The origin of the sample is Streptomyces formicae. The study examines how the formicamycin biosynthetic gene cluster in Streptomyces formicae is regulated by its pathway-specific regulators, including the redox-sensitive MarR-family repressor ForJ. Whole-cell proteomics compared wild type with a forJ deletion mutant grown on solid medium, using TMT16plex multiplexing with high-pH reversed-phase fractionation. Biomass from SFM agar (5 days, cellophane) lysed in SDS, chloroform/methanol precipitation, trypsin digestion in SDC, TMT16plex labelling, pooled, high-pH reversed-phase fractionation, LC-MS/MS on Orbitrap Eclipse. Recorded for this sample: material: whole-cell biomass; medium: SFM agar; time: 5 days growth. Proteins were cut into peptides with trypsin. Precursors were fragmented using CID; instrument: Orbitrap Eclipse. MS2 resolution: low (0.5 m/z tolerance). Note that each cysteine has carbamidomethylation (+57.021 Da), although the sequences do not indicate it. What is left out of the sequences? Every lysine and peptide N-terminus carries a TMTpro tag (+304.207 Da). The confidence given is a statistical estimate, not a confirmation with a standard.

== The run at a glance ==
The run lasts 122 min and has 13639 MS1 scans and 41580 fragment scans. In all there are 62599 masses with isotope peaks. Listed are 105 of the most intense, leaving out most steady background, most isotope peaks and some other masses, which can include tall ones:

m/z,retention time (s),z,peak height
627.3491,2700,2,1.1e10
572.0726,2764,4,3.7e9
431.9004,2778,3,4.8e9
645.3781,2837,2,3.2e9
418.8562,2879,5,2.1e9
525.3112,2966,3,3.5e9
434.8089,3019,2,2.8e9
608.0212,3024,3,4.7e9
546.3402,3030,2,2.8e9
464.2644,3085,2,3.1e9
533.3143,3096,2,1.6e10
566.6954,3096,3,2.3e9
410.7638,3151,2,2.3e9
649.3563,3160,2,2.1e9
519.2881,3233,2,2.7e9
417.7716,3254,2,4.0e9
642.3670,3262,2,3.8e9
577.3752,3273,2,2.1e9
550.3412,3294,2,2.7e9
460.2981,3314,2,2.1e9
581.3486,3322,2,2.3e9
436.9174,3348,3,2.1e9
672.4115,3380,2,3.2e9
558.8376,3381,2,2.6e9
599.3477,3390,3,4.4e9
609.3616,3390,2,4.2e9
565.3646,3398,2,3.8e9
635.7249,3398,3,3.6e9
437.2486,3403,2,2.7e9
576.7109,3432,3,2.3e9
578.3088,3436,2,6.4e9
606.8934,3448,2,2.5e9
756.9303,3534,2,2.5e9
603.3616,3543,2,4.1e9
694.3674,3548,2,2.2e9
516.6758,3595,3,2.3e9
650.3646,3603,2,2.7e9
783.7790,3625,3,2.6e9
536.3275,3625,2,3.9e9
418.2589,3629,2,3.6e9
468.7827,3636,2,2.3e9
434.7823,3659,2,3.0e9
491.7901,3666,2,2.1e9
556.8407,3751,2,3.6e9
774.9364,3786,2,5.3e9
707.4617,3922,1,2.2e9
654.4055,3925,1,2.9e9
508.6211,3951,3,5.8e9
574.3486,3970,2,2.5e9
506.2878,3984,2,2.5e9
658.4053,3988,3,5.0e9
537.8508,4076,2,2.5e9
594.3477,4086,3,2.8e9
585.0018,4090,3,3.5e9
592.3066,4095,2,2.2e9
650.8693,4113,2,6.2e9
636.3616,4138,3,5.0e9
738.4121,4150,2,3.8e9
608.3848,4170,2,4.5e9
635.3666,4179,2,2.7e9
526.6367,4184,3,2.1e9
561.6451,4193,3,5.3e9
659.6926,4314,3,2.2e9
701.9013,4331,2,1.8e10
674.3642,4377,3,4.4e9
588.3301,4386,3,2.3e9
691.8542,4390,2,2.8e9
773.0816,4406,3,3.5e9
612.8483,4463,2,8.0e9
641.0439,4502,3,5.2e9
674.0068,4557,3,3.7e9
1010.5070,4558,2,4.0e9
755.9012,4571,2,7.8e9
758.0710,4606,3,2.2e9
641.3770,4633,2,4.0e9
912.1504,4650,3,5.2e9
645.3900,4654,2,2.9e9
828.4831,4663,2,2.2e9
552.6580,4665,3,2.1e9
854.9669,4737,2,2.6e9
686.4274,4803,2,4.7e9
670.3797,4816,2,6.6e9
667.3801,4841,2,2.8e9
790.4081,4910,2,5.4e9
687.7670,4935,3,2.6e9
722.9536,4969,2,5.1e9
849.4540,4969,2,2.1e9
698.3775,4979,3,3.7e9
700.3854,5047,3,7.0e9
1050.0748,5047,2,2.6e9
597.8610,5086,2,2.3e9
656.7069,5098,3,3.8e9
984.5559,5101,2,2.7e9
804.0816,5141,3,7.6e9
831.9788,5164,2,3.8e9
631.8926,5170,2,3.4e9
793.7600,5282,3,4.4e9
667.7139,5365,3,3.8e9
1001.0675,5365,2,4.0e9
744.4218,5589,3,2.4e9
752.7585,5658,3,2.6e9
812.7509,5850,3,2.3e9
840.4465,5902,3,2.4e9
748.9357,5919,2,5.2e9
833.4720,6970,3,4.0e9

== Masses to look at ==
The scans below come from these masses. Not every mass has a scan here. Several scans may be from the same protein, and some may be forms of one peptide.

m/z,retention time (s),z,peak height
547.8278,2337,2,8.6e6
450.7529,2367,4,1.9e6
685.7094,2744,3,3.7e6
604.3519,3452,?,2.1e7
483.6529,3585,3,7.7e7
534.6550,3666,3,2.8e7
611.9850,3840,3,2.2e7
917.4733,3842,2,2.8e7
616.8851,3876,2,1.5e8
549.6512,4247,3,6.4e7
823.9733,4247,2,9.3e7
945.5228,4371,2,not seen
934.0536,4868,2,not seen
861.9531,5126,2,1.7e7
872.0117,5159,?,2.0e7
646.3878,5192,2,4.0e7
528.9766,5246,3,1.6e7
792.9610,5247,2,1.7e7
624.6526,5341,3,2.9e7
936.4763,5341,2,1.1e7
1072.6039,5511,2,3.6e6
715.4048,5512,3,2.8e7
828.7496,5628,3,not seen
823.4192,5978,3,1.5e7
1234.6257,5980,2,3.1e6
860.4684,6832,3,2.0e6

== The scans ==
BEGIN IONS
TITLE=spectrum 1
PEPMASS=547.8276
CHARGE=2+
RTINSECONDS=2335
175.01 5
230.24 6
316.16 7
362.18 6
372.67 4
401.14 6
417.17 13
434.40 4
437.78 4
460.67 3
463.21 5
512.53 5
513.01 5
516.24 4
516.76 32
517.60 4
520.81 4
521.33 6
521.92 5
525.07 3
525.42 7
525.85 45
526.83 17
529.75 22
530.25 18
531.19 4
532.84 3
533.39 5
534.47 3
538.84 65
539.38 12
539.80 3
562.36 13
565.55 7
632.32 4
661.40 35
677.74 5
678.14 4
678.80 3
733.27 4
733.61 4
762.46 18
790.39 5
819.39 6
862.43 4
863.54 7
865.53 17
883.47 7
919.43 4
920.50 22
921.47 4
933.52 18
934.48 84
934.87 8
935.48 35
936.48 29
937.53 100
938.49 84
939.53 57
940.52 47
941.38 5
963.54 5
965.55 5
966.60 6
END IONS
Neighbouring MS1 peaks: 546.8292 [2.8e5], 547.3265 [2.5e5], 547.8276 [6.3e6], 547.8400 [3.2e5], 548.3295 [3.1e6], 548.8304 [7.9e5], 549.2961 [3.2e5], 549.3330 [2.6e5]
Best match: GTVVTGTR, very high
Source protein: Serine/threonine-protein kinase AfsK (KY5_3525c, A0A291QAN7)
Peak annotations: 175.01 -> y1, 316.16 -> y3-NH3, 362.18 -> b1, 417.17 -> y4-NH3, 463.21 -> b2, 516.24 -> y5-NH3, 533.39 -> y5, 538.84 -> prec-H2O 2+, 562.36 -> b3, 632.32 -> y6, 661.40 -> b4, 733.27 -> y7, 762.46 -> b5, 819.39 -> b6, 920.50 -> b7, 921.47 -> b7 iso1

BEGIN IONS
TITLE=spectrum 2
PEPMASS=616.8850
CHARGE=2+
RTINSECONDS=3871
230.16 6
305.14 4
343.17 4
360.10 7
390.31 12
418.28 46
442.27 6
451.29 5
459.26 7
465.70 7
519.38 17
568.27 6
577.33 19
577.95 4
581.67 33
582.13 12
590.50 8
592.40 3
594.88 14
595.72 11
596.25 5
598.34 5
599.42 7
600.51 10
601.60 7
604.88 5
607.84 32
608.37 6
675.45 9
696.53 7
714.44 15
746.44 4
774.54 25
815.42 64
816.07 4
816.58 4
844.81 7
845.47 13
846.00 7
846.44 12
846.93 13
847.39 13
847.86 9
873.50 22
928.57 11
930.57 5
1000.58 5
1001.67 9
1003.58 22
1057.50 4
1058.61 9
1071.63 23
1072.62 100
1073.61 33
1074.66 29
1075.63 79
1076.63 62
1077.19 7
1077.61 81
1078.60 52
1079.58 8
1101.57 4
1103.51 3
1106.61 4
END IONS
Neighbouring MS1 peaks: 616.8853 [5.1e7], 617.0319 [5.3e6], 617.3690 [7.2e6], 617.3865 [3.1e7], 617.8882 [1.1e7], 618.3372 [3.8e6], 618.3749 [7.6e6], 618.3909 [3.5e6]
Best match: LTVGVVGAGR, very high
Source protein: DUF2520 domain-containing protein (J4032_02660, A0ABY3WUH2)
Peak annotations: 230.16 -> y5 2+, 343.17 -> y4-NH3, 360.10 -> y4, 390.31 -> a1, 418.28 -> b1, 442.27 -> y5-NH3, 459.26 -> y5, 519.38 -> b2, 590.50 -> a3, 598.34 -> y7-NH3, 600.51 -> b3-H2O, 607.84 -> prec-H2O 2+, 675.45 -> b4, 714.44 -> y8, 774.54 -> b5, 815.42 -> y9, 873.50 -> b6, 930.57 -> b7, 1001.67 -> b8, 1058.61 -> b9

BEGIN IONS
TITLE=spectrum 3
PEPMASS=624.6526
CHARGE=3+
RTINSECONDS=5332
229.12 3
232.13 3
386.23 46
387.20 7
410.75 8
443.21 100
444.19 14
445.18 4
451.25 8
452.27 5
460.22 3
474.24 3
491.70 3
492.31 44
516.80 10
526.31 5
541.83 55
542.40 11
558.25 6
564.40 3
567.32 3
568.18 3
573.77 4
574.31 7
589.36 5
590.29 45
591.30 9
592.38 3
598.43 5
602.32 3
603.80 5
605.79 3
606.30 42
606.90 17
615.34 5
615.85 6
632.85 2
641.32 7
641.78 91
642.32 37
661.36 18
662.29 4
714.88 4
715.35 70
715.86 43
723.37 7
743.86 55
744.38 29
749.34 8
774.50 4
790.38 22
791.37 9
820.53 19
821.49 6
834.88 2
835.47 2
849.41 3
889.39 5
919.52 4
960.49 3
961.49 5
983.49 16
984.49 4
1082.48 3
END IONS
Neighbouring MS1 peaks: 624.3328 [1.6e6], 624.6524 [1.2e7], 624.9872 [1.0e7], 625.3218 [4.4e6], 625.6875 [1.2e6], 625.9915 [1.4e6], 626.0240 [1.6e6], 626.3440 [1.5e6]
Best match: DSIEAYVEAFGPGGR, very high
Source protein: DeoR-family transcriptional regulator (KY5_1439c, A0A291Q4N6)
Peak annotations: 232.13 -> y2, 386.23 -> y4, 387.20 -> y4 iso1, 443.21 -> y5, 444.19 -> y5 iso1, 492.31 -> b6 2+, 541.83 -> b7 2+, 590.29 -> y6, 591.30 -> y6 iso1, 602.32 -> b3-H2O, 606.30 -> b8 2+, 632.85 -> b9-H2O 2+, 641.78 -> b9 2+, 661.36 -> y7, 662.29 -> y7 iso1, 715.35 -> b10 2+, 743.86 -> b11 2+, 749.34 -> b4, 790.38 -> y8, 791.37 -> y8 iso1, 820.53 -> b5, 821.49 -> b5 iso1, 849.41 -> b14 2+, 889.39 -> y9, 983.49 -> b6, 984.49 -> b6 iso1, 1082.48 -> b7

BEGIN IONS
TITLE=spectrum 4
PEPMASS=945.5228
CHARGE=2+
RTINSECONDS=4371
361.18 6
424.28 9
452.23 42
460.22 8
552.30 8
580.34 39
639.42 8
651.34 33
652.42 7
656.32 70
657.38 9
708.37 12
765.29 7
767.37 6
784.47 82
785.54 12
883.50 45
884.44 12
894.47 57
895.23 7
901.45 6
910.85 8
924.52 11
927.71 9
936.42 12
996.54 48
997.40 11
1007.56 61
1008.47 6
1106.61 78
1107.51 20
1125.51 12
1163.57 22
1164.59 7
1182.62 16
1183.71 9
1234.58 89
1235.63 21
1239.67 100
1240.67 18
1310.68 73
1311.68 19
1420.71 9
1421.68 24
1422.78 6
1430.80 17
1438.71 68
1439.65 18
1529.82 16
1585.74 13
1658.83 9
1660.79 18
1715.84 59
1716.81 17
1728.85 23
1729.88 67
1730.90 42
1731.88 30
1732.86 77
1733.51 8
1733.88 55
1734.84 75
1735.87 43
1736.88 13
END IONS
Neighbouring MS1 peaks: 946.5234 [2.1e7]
Best match: FQAGGEIVGAPVVADR, very high
Source protein: Serine/threonine-protein kinase AfsK (KY5_3525c, A0A291QAN7)
Peak annotations: 361.18 -> y3, 424.28 -> a1, 452.23 -> b1, 460.22 -> y4, 552.30 -> a2, 580.34 -> b2, 639.42 -> y6-NH3, 651.34 -> b3, 652.42 -> b3 iso1, 656.32 -> y6, 657.38 -> y6 iso1, 708.37 -> b4, 765.29 -> b5, 767.37 -> y8-NH3, 784.47 -> y8, 785.54 -> y8 iso1, 883.50 -> y9, 884.44 -> y9 iso1, 894.47 -> b6, 936.42 -> prec-H2O 2+, 996.54 -> y10, 997.40 -> y10 iso1, 1007.56 -> b7, 1008.47 -> b7 iso1, 1106.61 -> b8, 1107.51 -> b8 iso1, 1125.51 -> y11, 1163.57 -> b9, 1182.62 -> y12, 1183.71 -> y12 iso1, 1234.58 -> b10, 1235.63 -> b10 iso1, 1239.67 -> y13, 1240.67 -> y13 iso1, 1310.68 -> y14, 1311.68 -> y14 iso1, 1420.71 -> y15-H2O, 1421.68 -> y15-NH3, 1422.78 -> y15-NH3 iso1, 1430.80 -> b12, 1438.71 -> y15, 1439.65 -> y15 iso1, 1529.82 -> b13, 1715.84 -> b15, 1716.81 -> b15 iso1

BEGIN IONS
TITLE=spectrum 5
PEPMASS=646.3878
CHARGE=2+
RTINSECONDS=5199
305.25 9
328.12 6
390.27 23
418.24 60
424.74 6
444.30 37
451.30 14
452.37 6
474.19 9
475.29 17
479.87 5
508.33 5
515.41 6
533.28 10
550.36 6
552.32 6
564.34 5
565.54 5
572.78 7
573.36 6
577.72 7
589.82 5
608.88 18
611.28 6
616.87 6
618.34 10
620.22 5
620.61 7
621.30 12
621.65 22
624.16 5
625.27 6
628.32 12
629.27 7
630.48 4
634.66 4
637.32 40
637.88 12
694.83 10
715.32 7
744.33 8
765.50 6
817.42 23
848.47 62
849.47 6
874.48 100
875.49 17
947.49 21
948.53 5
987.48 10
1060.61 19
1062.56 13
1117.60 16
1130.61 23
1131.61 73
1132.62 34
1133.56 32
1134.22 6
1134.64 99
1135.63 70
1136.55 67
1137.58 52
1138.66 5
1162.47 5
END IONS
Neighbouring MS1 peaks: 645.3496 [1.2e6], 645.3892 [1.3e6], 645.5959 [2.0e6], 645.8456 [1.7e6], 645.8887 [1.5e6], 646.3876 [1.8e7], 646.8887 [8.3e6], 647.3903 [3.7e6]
Best match: IGPFEVLGR, very high
Source protein: Serine/threonine-protein kinase AfsK (KY5_3525c, A0A291QAN7)
Peak annotations: 328.12 -> y3-NH3, 390.27 -> a1, 418.24 -> b1, 444.30 -> y4, 475.29 -> b2, 573.36 -> y5, 637.32 -> prec-H2O 2+, 817.42 -> y7, 848.47 -> b5, 849.47 -> b5 iso1, 874.48 -> y8, 875.49 -> y8 iso1, 947.49 -> b6, 948.53 -> b6 iso1, 1060.61 -> b7, 1117.60 -> b8

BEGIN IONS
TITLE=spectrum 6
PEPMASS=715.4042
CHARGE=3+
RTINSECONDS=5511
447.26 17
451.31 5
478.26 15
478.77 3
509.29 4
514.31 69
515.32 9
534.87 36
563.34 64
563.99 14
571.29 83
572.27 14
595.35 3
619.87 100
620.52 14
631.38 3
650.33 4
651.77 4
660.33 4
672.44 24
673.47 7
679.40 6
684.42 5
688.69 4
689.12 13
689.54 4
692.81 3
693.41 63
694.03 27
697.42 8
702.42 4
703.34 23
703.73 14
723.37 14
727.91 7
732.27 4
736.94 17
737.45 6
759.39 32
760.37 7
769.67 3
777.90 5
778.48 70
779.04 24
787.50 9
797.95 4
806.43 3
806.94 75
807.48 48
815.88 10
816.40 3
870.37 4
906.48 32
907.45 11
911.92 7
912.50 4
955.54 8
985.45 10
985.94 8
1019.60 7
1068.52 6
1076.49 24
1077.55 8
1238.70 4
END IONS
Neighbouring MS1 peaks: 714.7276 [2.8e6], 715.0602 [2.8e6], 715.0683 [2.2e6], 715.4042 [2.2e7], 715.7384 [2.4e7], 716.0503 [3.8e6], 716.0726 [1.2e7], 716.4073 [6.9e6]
Best match: AAPSAGPVLGIFSTGPEIR, very high
Source protein: Glycerol uptake facilitator protein (KY5_1462, A0A291Q3Y9)
Peak annotations: 447.26 -> b2, 478.26 -> b8 2+, 514.31 -> y4, 515.32 -> y4 iso1, 534.87 -> b9 2+, 563.34 -> b10 2+, 571.29 -> y5, 572.27 -> y5 iso1, 595.35 -> y11 2+, 619.87 -> b11 2+, 631.38 -> b4, 672.44 -> y6, 673.47 -> y6 iso1, 693.41 -> y13 2+ or b12 2+, 702.42 -> b5, 727.91 -> b13-H2O 2+, 736.94 -> b13 2+, 759.39 -> y7 or b6, 778.48 -> b14-H2O 2+, 787.50 -> b14 2+, 806.94 -> b15-H2O 2+, 815.88 -> b15 2+, 906.48 -> y8, 907.45 -> y8 iso1, 955.54 -> b8, 985.45 -> b18 2+, 1019.60 -> y9, 1068.52 -> b9, 1076.49 -> y10, 1077.55 -> y10 iso1, 1238.70 -> b11

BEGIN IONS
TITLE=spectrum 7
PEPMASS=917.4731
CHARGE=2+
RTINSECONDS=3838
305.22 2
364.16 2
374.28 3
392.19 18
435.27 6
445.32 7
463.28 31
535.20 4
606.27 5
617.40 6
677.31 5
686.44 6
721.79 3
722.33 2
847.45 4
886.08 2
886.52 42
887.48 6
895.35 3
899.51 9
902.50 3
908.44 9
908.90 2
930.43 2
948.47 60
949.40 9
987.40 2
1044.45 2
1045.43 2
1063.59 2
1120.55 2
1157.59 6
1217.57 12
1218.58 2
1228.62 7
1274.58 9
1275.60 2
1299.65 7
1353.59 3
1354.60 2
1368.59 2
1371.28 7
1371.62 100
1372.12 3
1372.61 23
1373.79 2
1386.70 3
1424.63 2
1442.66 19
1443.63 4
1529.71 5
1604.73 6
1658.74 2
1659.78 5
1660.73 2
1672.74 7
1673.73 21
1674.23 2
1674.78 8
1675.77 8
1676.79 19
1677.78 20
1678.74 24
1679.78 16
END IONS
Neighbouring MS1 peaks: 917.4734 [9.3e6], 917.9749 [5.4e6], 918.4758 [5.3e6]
Best match: SAPGPGDTGLAASWSR, very high
Source protein: Serine/threonine-protein kinase AfsK (KY5_3525c, A0A291QAN7)
Peak annotations: 364.16 -> a1, 392.19 -> b1, 435.27 -> a2, 445.32 -> b2-H2O, 463.28 -> b2, 535.20 -> y4, 606.27 -> y5, 617.40 -> b4, 677.31 -> y6, 721.79 -> y15 2+, 847.45 -> y8, 886.52 -> b7, 887.48 -> b7 iso1, 908.44 -> prec-H2O 2+, 930.43 -> y9-H2O, 948.47 -> y9, 949.40 -> y9 iso1, 987.40 -> b8, 1044.45 -> b9, 1063.59 -> y10, 1120.55 -> y11, 1157.59 -> b10, 1217.57 -> y12, 1218.58 -> y12 iso1, 1228.62 -> b11, 1274.58 -> y13, 1275.60 -> y13 iso1, 1299.65 -> b12, 1353.59 -> y14-H2O, 1368.59 -> b13-H2O, 1371.62 -> y14, 1386.70 -> b13, 1424.63 -> y15-H2O, 1442.66 -> y15, 1443.63 -> y15 iso1, 1659.78 -> b15, 1660.73 -> b15 iso1

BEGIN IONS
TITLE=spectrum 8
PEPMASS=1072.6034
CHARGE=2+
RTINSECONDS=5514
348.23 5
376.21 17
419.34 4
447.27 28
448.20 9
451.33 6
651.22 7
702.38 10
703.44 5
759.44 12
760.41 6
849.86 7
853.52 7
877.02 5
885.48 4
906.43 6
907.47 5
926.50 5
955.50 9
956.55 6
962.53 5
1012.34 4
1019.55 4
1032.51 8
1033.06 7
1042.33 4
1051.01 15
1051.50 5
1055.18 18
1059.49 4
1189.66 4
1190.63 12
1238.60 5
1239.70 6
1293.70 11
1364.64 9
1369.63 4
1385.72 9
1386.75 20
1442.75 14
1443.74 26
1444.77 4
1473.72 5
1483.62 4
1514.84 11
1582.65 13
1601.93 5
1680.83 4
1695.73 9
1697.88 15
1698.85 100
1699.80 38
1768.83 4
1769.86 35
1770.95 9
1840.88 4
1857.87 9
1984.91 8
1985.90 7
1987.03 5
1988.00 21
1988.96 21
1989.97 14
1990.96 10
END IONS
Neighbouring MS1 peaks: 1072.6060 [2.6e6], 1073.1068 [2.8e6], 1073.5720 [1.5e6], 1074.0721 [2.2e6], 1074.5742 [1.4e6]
The same neutral mass as scan 6, in a different charge state and at about the same time. Recurring here: that scan's b2, b5, b8, b11, y8 and y9.
Best match: AAPSAGPVLGIFSTGPEIR, high
Source protein: Glycerol uptake facilitator protein (KY5_1462, A0A291Q3Y9)
Peak annotations: 348.23 -> a1, 376.21 -> b1, 419.34 -> a2, 447.27 -> b2, 448.20 -> b2 iso1, 702.38 -> b5, 703.44 -> b5 iso1, 759.44 -> b6 or y7, 906.43 -> y8, 955.50 -> b8, 956.55 -> b8 iso1, 1019.55 -> y9, 1059.49 -> y10-NH3, 1189.66 -> y11, 1238.60 -> b11, 1385.72 -> y13, 1442.75 -> y14, 1680.83 -> y17-NH3, 1697.88 -> y17, 1768.83 -> y18

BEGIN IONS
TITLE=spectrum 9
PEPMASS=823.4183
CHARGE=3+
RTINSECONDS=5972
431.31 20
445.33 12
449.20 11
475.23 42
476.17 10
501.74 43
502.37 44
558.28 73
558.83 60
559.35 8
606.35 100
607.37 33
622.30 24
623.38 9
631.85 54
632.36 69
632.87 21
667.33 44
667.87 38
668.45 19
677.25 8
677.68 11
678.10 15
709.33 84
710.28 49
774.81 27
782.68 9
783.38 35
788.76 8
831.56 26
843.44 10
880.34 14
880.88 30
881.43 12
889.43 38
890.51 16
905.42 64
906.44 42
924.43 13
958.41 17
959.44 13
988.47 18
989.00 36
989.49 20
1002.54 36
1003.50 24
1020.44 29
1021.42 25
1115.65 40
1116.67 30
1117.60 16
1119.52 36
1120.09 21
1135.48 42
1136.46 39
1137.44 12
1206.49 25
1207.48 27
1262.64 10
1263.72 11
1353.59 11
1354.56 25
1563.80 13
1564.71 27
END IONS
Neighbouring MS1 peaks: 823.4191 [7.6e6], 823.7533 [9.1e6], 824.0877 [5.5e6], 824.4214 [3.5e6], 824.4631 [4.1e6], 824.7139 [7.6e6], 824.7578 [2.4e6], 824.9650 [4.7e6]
Best match: GMIPGEILFADDPVSFNEGR, very high
Source protein: Urease subunit beta (ureB, A0A291Q1B3)
Peak annotations: 475.23 -> y4, 476.17 -> y4 iso1, 606.35 -> b3, 607.37 -> b3 iso1, 622.30 -> y5, 623.38 -> y5 iso1, 667.33 -> b10 2+, 677.68 -> y12 2+, 709.33 -> y6, 710.28 -> y6 iso1, 782.68 -> b12 2+, 880.88 -> b14 2+, 889.43 -> b6, 890.51 -> b6 iso1, 905.42 -> y8, 906.44 -> y8 iso1, 924.43 -> b15 2+, 988.47 -> y18 2+ or b16-H2O 2+, 1002.54 -> b7, 1003.50 -> b7 iso1, 1020.44 -> y9, 1115.65 -> b8, 1116.67 -> b8 iso1, 1119.52 -> b18 2+, 1135.48 -> y10, 1206.49 -> y11, 1262.64 -> b9, 1353.59 -> y12, 1563.80 -> b12

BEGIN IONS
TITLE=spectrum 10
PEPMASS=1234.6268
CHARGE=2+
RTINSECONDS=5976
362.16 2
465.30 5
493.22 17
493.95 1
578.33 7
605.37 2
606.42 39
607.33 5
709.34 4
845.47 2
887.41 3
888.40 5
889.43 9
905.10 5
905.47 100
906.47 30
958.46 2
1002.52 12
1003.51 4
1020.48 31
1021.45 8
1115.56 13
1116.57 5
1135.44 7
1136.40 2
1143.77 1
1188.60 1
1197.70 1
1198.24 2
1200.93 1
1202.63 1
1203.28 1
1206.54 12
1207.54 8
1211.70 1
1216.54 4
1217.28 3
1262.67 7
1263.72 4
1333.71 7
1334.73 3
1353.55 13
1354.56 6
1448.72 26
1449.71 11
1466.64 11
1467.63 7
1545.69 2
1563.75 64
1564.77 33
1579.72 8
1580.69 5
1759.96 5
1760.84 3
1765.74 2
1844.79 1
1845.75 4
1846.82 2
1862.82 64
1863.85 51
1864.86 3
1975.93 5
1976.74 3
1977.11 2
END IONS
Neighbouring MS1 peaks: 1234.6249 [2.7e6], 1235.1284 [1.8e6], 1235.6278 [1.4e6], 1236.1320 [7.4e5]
The same neutral mass as scan 9, at another charge and at about the same time. Shared peaks include scan 9's b9, b12, y6, y8, y9, y10, y11 and y12.
Best match: GMIPGEILFADDPVSFNEGR, very high
Source protein: Urease subunit beta (ureB, A0A291Q1B3)
Peak annotations: 362.16 -> b1, 465.30 -> a2, 493.22 -> b2, 578.33 -> a3, 606.42 -> b3, 607.33 -> b3 iso1, 709.34 -> y6, 887.41 -> y8-H2O, 888.40 -> y8-NH3, 889.43 -> b6, 905.47 -> y8, 906.47 -> y8 iso1, 1002.52 -> b7, 1003.51 -> b7 iso1, 1020.48 -> y9, 1021.45 -> y9 iso1, 1115.56 -> b8, 1116.57 -> b8 iso1, 1135.44 -> y10, 1136.40 -> y10 iso1, 1206.54 -> y11, 1207.54 -> y11 iso1, 1262.67 -> b9, 1263.72 -> b9 iso1, 1333.71 -> b10, 1334.73 -> b10 iso1, 1353.55 -> y12, 1354.56 -> y12 iso1, 1448.72 -> b11, 1449.71 -> b11 iso1, 1466.64 -> y13, 1467.63 -> y13 iso1, 1545.69 -> b12-H2O, 1563.75 -> b12, 1564.77 -> b12 iso1, 1579.72 -> y14, 1580.69 -> y14 iso1, 1759.96 -> b14, 1760.84 -> b14 iso1, 1765.74 -> y16, 1844.79 -> y17-H2O, 1845.75 -> y17-NH3, 1862.82 -> y17, 1863.85 -> y17 iso1

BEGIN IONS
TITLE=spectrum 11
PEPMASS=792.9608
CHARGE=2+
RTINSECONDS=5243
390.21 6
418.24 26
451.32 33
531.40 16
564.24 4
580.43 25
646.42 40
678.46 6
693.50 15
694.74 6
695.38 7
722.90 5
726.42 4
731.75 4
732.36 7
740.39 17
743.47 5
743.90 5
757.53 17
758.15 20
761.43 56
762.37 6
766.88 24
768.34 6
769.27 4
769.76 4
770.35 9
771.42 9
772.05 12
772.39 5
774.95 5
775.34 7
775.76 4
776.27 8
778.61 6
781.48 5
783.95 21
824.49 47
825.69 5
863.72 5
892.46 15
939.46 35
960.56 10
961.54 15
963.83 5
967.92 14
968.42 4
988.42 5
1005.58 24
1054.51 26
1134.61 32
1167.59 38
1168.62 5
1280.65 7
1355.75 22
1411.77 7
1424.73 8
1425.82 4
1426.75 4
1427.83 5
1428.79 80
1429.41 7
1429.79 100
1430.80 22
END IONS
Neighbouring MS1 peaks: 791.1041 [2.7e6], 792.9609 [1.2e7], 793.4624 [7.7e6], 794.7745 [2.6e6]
Best match: LLDDMIEK, very high
Source protein: Putative cytochrome P450 (KY5_6369c, A0A291QIN3)
Peak annotations: 390.21 -> a1, 418.24 -> b1, 451.32 -> y1, 531.40 -> b2, 580.43 -> y2, 646.42 -> b3, 693.50 -> y3, 743.47 -> b4-H2O, 761.43 -> b4, 762.37 -> b4 iso1, 783.95 -> prec-H2O 2+, 824.49 -> y4, 825.69 -> y4 iso1, 892.46 -> b5, 939.46 -> y5, 1005.58 -> b6, 1054.51 -> y6, 1134.61 -> b7, 1167.59 -> y7, 1168.62 -> y7 iso1

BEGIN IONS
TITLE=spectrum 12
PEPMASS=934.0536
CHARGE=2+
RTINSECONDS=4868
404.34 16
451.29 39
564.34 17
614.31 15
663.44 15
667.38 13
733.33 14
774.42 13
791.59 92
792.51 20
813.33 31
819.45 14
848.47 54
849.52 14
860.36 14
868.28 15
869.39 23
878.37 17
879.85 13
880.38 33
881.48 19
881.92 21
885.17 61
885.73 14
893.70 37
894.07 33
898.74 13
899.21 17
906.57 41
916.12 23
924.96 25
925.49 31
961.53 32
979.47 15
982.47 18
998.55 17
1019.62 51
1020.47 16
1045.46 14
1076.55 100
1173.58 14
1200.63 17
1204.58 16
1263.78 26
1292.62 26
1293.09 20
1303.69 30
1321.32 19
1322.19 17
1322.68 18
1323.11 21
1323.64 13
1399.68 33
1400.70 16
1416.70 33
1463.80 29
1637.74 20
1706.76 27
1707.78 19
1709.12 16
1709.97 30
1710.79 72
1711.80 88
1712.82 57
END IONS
Best match: VSLEDLDQVLK, very high
Source protein: Translation initiation factor IF-2 (infB, A0A291QGN2)
Peak annotations: 404.34 -> b1, 451.29 -> y1, 564.34 -> y2, 663.44 -> y3, 733.33 -> b4, 774.42 -> y4-NH3, 791.59 -> y4, 792.51 -> y4 iso1, 848.47 -> b5, 849.52 -> b5 iso1, 906.57 -> y5, 925.49 -> prec-H2O 2+, 961.53 -> b6, 1019.62 -> y6, 1020.47 -> y6 iso1, 1076.55 -> b7, 1204.58 -> b8, 1263.78 -> y8, 1303.69 -> b9, 1416.70 -> b10, 1463.80 -> y10

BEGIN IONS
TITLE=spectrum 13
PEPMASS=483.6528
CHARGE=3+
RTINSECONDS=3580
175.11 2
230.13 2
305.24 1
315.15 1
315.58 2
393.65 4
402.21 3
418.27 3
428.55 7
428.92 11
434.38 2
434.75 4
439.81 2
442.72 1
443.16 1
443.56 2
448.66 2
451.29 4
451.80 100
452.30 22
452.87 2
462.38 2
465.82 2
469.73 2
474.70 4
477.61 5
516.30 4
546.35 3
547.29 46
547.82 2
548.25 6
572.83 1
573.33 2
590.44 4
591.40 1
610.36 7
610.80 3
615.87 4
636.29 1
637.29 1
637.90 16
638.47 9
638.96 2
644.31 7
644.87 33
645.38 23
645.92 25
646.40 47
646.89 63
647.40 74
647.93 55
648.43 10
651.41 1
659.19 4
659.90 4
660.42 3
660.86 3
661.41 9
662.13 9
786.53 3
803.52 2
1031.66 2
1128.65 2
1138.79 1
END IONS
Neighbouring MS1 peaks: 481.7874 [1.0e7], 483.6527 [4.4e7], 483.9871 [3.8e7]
Best match: IEVPVKR, high
Source protein: Acetoacetyl-CoA synthetase (KY5_1122c, A0A291Q302)
Peak annotations: 175.11 -> y1, 402.21 -> y4 2+, 418.27 -> b1, 451.80 -> y5 2+, 516.30 -> y6 2+, 547.29 -> b2, 590.44 -> y2-NH3, 591.40 -> y2-NH3 iso1, 637.90 -> b6 2+, 646.40 -> b3, 786.53 -> y4-NH3, 803.52 -> y4, 1031.66 -> y6

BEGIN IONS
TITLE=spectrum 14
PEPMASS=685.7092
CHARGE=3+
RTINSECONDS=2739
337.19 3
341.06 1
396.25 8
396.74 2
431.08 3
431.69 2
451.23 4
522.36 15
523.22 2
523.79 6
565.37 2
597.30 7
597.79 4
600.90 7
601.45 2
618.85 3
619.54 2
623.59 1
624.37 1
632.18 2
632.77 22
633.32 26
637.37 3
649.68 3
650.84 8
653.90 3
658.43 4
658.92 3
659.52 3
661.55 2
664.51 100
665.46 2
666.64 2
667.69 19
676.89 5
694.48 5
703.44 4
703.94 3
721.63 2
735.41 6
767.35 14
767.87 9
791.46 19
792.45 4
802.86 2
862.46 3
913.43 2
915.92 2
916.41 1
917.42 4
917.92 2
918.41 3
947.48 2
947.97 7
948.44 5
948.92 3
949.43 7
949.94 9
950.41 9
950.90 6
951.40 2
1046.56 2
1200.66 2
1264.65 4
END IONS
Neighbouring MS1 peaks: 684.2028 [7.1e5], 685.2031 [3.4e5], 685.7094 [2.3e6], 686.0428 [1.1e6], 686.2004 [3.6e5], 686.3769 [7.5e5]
Best match: RLTGNAEM(ox)APGDAK, very high
Source protein: Large ribosomal subunit protein bL35 (rpmI, A0A291Q4M3)
Peak annotations: 396.25 -> y5 2+, 451.23 -> y1, 522.36 -> y2, 523.22 -> y2 iso1, 523.79 -> b7 2+, 633.32 -> b9 2+, 637.37 -> y3, 658.43 -> b3-NH3, 694.48 -> y4, 767.35 -> b12 2+, 791.46 -> y5, 792.45 -> y5 iso1, 802.86 -> b13 2+, 862.46 -> y6, 917.42 -> b6, 1046.56 -> b7, 1264.65 -> b9

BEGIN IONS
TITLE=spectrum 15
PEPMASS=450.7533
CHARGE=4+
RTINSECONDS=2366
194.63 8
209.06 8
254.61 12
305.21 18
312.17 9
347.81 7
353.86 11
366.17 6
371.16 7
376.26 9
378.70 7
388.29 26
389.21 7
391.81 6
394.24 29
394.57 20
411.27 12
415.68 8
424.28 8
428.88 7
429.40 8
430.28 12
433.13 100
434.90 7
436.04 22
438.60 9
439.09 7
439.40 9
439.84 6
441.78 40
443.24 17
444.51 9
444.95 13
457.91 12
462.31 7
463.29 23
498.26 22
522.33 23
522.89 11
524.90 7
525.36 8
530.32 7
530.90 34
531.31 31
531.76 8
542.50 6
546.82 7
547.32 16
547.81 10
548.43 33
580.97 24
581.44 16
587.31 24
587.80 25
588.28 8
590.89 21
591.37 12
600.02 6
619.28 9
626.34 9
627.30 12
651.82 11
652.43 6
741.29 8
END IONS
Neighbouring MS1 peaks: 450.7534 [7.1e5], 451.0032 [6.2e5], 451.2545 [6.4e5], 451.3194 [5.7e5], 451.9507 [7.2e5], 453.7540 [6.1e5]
Best match: ASYDKESVHR, very high
Source protein: Pyridoxamine 5'-phosphate oxidase (KY5_1090, A0A291Q3L3)
Peak annotations: 312.17 -> y2, 376.26 -> b1, 394.24 -> y3-NH3, 411.27 -> y3, 463.29 -> b2, 498.26 -> y4, 530.32 -> y6 2+, 587.31 -> b5 2+, 626.34 -> b3, 627.30 -> y5, 651.82 -> b6 2+, 741.29 -> b4

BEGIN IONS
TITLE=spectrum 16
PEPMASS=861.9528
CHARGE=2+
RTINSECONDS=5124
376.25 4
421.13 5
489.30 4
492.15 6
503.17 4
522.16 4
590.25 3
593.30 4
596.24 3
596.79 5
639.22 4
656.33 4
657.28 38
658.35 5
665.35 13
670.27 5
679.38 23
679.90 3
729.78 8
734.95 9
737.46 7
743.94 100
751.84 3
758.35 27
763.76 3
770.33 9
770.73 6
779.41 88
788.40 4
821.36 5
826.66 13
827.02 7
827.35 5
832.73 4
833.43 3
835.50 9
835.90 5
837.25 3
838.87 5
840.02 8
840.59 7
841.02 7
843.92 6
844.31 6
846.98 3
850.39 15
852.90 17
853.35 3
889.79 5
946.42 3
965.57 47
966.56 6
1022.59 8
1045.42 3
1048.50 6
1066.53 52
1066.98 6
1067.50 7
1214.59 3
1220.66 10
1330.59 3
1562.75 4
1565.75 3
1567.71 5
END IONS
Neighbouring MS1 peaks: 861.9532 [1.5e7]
Best match: AITFIDTPGHEAF, very high
Source protein: Translation initiation factor IF-2 (infB, A0A291QGN2)
Peak annotations: 376.25 -> b1, 489.30 -> b2, 503.17 -> y4, 590.25 -> b3, 639.22 -> y6-H2O, 657.28 -> y6, 658.35 -> y6 iso1, 665.35 -> y12-H2O 2+, 679.38 -> b10 2+, 734.95 -> b11-H2O 2+, 737.46 -> b4, 743.94 -> b11 2+, 758.35 -> y7, 770.33 -> b12-H2O 2+, 779.41 -> b12 2+, 850.39 -> b5, 852.90 -> prec-H2O 2+, 965.57 -> b6, 966.56 -> b6 iso1, 1048.50 -> b7-H2O, 1066.53 -> b7, 1220.66 -> b9

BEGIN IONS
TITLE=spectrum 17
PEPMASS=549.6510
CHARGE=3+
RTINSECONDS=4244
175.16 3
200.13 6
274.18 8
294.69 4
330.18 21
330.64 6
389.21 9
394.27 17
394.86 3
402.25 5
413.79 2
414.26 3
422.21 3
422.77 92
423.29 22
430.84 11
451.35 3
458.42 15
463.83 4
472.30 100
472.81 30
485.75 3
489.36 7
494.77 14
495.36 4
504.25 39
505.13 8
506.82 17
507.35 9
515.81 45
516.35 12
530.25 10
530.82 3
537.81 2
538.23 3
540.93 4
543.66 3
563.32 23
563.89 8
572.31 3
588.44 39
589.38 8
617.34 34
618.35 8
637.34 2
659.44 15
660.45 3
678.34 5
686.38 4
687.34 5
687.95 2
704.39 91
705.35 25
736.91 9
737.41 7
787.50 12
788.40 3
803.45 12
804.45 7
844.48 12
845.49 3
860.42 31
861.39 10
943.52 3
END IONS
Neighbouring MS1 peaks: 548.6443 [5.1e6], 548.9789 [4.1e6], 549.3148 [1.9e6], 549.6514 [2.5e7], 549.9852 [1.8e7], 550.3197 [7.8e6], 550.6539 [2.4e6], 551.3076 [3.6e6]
Best match: AIVAQGVSLDDVR, very high
Source protein: ATP-dependent Clp protease ATP-binding subunit ClpA (KY5_6969c, A0A291QKD4)
Peak annotations: 175.16 -> y1, 274.18 -> y2, 389.21 -> y3, 402.25 -> y7 2+, 413.79 -> b6-H2O 2+, 422.77 -> b6 2+, 430.84 -> y8 2+, 472.30 -> b7 2+, 489.36 -> b2, 494.77 -> y9 2+, 504.25 -> y4, 505.13 -> y4 iso1, 506.82 -> b8-H2O 2+, 515.81 -> b8 2+, 530.25 -> y10 2+, 563.32 -> b9-H2O 2+, 588.44 -> b3, 589.38 -> b3 iso1, 617.34 -> y5, 618.35 -> y5 iso1, 659.44 -> b4, 660.45 -> b4 iso1, 686.38 -> y6-H2O, 704.39 -> y6, 705.35 -> y6 iso1, 736.91 -> b12 2+, 787.50 -> b5, 788.40 -> b5 iso1, 803.45 -> y7, 804.45 -> y7 iso1, 844.48 -> b6, 845.49 -> b6 iso1, 860.42 -> y8, 861.39 -> y8 iso1, 943.52 -> b7

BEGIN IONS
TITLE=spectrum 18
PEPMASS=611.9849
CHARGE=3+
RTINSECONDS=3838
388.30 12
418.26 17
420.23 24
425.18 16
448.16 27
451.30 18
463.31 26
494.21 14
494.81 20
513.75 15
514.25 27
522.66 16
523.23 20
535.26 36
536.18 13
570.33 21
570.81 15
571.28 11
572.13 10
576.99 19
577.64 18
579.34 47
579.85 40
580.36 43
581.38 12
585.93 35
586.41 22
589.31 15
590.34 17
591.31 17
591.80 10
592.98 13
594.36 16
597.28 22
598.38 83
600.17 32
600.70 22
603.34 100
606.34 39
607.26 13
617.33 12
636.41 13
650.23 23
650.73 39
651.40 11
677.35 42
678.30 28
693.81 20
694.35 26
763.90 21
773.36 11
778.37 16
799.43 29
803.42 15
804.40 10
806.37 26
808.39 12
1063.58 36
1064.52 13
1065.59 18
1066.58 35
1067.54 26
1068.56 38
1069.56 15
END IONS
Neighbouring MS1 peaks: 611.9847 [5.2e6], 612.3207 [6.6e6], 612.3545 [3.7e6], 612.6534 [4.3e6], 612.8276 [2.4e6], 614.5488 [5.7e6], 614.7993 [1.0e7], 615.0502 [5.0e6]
The same neutral mass as scan 7, in a different charge state and at about the same time. Shared peaks include scan 7's b2, b4, y4, y5, y6 and y10.
Best match: SAPGPGDTGLAASWSR, high
Source protein: Serine/threonine-protein kinase AfsK (KY5_3525c, A0A291QAN7)
Peak annotations: 448.16 -> y3, 463.31 -> b2, 494.21 -> b8 2+, 535.26 -> y4, 536.18 -> y4 iso1, 579.34 -> b10 2+, 606.34 -> y5, 607.26 -> y5 iso1, 617.33 -> b4, 650.73 -> b12 2+, 677.35 -> y6, 693.81 -> b13 2+, 1063.58 -> y10, 1064.52 -> y10 iso1

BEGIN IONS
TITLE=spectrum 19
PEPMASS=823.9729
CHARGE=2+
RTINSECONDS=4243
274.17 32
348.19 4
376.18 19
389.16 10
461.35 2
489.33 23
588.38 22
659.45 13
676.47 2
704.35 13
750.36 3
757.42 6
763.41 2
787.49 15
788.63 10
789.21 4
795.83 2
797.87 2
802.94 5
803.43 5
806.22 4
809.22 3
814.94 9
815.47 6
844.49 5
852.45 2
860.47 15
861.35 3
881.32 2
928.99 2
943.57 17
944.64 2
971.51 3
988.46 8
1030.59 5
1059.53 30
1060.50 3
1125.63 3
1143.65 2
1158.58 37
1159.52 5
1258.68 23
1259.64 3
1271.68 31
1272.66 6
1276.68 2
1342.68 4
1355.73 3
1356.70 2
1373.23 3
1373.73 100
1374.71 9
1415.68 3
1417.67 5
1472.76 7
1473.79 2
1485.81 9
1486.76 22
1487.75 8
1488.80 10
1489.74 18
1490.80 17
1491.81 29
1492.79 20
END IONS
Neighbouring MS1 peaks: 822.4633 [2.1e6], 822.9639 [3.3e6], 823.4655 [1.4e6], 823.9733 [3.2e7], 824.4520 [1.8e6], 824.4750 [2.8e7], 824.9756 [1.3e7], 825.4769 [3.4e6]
The same neutral mass as scan 17, at another charge and at about the same time. The peaks in common include scan 17's b5, b6, b7, y2, y3, y6, y7 and y8.
Best match: AIVAQGVSLDDVR, very high
Source protein: ATP-dependent Clp protease ATP-binding subunit ClpA (KY5_6969c, A0A291QKD4)
Peak annotations: 274.17 -> y2, 348.19 -> a1, 376.18 -> b1, 389.16 -> y3, 461.35 -> a2, 489.33 -> b2, 588.38 -> b3, 659.45 -> b4, 704.35 -> y6, 787.49 -> b5, 788.63 -> b5 iso1, 803.43 -> y7, 814.94 -> prec-H2O 2+, 844.49 -> b6, 860.47 -> y8, 861.35 -> y8 iso1, 943.57 -> b7, 944.64 -> b7 iso1, 971.51 -> y9-NH3, 988.46 -> y9, 1030.59 -> b8, 1059.53 -> y10, 1060.50 -> y10 iso1, 1125.63 -> b9-H2O, 1143.65 -> b9, 1158.58 -> y11, 1159.52 -> y11 iso1, 1258.68 -> b10, 1259.64 -> b10 iso1, 1271.68 -> y12, 1272.66 -> y12 iso1, 1355.73 -> b11-H2O, 1373.73 -> b11, 1374.71 -> b11 iso1, 1472.76 -> b12, 1473.79 -> b12 iso1

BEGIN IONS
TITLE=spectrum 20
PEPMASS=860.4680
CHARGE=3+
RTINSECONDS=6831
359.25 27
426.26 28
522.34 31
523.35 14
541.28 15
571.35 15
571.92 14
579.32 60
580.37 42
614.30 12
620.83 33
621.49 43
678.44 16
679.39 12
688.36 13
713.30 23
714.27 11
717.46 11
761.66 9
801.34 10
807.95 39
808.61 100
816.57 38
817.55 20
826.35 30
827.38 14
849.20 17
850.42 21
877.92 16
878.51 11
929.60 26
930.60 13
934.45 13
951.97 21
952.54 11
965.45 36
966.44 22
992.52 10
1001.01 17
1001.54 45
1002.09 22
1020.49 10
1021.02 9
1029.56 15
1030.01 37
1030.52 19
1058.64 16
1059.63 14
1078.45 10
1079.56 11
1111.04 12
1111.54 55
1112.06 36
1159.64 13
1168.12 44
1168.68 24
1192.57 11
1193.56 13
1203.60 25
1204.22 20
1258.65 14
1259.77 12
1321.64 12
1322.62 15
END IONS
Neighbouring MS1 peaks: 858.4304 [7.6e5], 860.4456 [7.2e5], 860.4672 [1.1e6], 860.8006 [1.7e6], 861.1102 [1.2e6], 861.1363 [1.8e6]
Best match: ELGLVIETVENLDGDVGYLAR, very high
Source protein: DeoR-family transcriptional regulator (KY5_1439c, A0A291Q4N6)
Peak annotations: 359.25 -> y3, 522.34 -> y4, 523.35 -> y4 iso1, 579.32 -> y5, 678.44 -> y6, 717.46 -> b4, 761.66 -> y14 2+, 807.95 -> b12 2+, 816.57 -> b5, 817.55 -> b5 iso1, 850.42 -> y8, 929.60 -> b6, 930.60 -> b6 iso1, 951.97 -> b15 2+, 965.45 -> y9, 966.44 -> y9 iso1, 1001.01 -> b16 2+, 1030.01 -> b17 2+, 1058.64 -> b7, 1078.45 -> y10, 1111.54 -> b18 2+, 1159.64 -> b8, 1168.12 -> b19 2+, 1192.57 -> y11, 1203.60 -> b20 2+, 1321.64 -> y12

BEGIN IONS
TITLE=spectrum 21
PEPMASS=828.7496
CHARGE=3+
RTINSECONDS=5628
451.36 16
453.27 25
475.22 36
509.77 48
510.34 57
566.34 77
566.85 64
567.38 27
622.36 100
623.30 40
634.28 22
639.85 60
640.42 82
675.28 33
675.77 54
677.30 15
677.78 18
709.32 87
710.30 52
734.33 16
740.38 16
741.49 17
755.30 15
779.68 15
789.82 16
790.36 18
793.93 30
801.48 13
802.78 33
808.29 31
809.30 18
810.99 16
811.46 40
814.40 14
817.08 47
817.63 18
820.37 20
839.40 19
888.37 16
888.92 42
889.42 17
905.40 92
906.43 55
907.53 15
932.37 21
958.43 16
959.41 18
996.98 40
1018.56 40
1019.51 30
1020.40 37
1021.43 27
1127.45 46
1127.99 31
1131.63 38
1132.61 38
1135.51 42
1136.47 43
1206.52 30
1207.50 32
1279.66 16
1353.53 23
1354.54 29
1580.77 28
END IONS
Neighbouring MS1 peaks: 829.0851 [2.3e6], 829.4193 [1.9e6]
Relative to scan 10, the neutral mass is about 15.99 Da heavier. Recurring here: that scan's y6, y8, y9, y10, y11 and y12. Moved by the same mass: that scan's b7 to 1018.56, b8 to 1131.63.
Best match: GM(ox)IPGEILFADDPVSFNEGR, high
Source protein: Urease subunit beta (ureB, A0A291Q1B3)
Peak annotations: 453.27 -> y8 2+ or b6 2+, 475.22 -> y4, 622.36 -> b3 or y5, 675.77 -> b10 2+, 677.78 -> y12 2+, 709.32 -> y6, 710.30 -> y6 iso1, 734.33 -> y13 2+, 808.29 -> y7, 809.30 -> y7 iso1, 839.40 -> b13 2+, 888.92 -> b14 2+, 905.40 -> y8, 906.43 -> y8 iso1, 932.37 -> y17 2+ or b15 2+, 1018.56 -> b7, 1019.51 -> b7 iso1, 1020.40 -> y9, 1021.43 -> y9 iso1, 1127.45 -> b18 2+, 1131.63 -> b8, 1135.51 -> y10, 1206.52 -> y11, 1353.53 -> y12

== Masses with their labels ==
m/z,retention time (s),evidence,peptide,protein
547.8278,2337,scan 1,GTVVTGTR,Serine/threonine-protein kinase AfsK (A0A291QAN7)
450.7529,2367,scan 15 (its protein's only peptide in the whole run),ASYDKESVHR,Pyridoxamine 5'-phosphate oxidase (A0A291Q3L3) (rests on one peptide)
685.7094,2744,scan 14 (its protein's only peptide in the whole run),RLTGNAEM(ox)APGDAK,rpmI (rests on one peptide)
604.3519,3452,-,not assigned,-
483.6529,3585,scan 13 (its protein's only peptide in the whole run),IEVPVKR,Acetoacetyl-CoA synthetase (A0A291Q302) (rests on one peptide)
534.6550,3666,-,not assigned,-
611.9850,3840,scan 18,SAPGPGDTGLAASWSR,Serine/threonine-protein kinase AfsK (A0A291QAN7)
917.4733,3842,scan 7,SAPGPGDTGLAASWSR,Serine/threonine-protein kinase AfsK (A0A291QAN7)
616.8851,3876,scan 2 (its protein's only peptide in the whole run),LTVGVVGAGR,DUF2520 domain-containing protein (A0ABY3WUH2) (rests on one peptide)
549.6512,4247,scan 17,AIVAQGVSLDDVR,ATP-dependent Clp protease ATP-binding subunit ClpA (A0A291QKD4)
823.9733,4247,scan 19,AIVAQGVSLDDVR,ATP-dependent Clp protease ATP-binding subunit ClpA (A0A291QKD4)
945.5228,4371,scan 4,FQAGGEIVGAPVVADR,Serine/threonine-protein kinase AfsK (A0A291QAN7)
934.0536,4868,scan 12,VSLEDLDQVLK,infB
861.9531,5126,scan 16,AITFIDTPGHEAF,infB
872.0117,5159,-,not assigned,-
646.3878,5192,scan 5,IGPFEVLGR,Serine/threonine-protein kinase AfsK (A0A291QAN7)
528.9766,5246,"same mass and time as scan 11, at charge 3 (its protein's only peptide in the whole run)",LLDDMIEK,Putative cytochrome P450 (A0A291QIN3) (rests on one peptide)
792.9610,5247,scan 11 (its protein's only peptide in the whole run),LLDDMIEK,Putative cytochrome P450 (A0A291QIN3) (rests on one peptide)
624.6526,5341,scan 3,DSIEAYVEAFGPGGR,DeoR-family transcriptional regulator (A0A291Q4N6)
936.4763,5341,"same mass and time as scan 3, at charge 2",DSIEAYVEAFGPGGR,DeoR-family transcriptional regulator (A0A291Q4N6)
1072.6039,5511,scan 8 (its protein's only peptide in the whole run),AAPSAGPVLGIFSTGPEIR,Glycerol uptake facilitator protein (A0A291Q3Y9) (rests on one peptide)
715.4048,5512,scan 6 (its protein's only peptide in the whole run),AAPSAGPVLGIFSTGPEIR,Glycerol uptake facilitator protein (A0A291Q3Y9) (rests on one peptide)
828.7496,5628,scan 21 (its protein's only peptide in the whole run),GM(ox)IPGEILFADDPVSFNEGR,ureB (rests on one peptide)
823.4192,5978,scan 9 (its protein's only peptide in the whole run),GMIPGEILFADDPVSFNEGR,ureB (rests on one peptide)
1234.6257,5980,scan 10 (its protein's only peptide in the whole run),GMIPGEILFADDPVSFNEGR,ureB (rests on one peptide)
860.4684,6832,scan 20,ELGLVIETVENLDGDVGYLAR,DeoR-family transcriptional regulator (A0A291Q4N6)

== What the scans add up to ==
- Scans 1, 4, 5, 7 and 18: 4 peptides of Serine/threonine-protein kinase AfsK (KY5_3525c, A0A291QAN7). These scans cover residues 13-21, 370-385, 506-513 and 705-720 of its 786 residues.
- Scans 3 and 20: 2 peptides of DeoR-family transcriptional regulator (KY5_1439c, A0A291Q4N6). These scans cover residues 30-44 and 65-85 of its 325 residues.
- Scans 12 and 16: 2 peptides of Translation initiation factor IF-2 (infB, A0A291QGN2). These scans cover residues 160-172 and 395-405 of its 613 residues.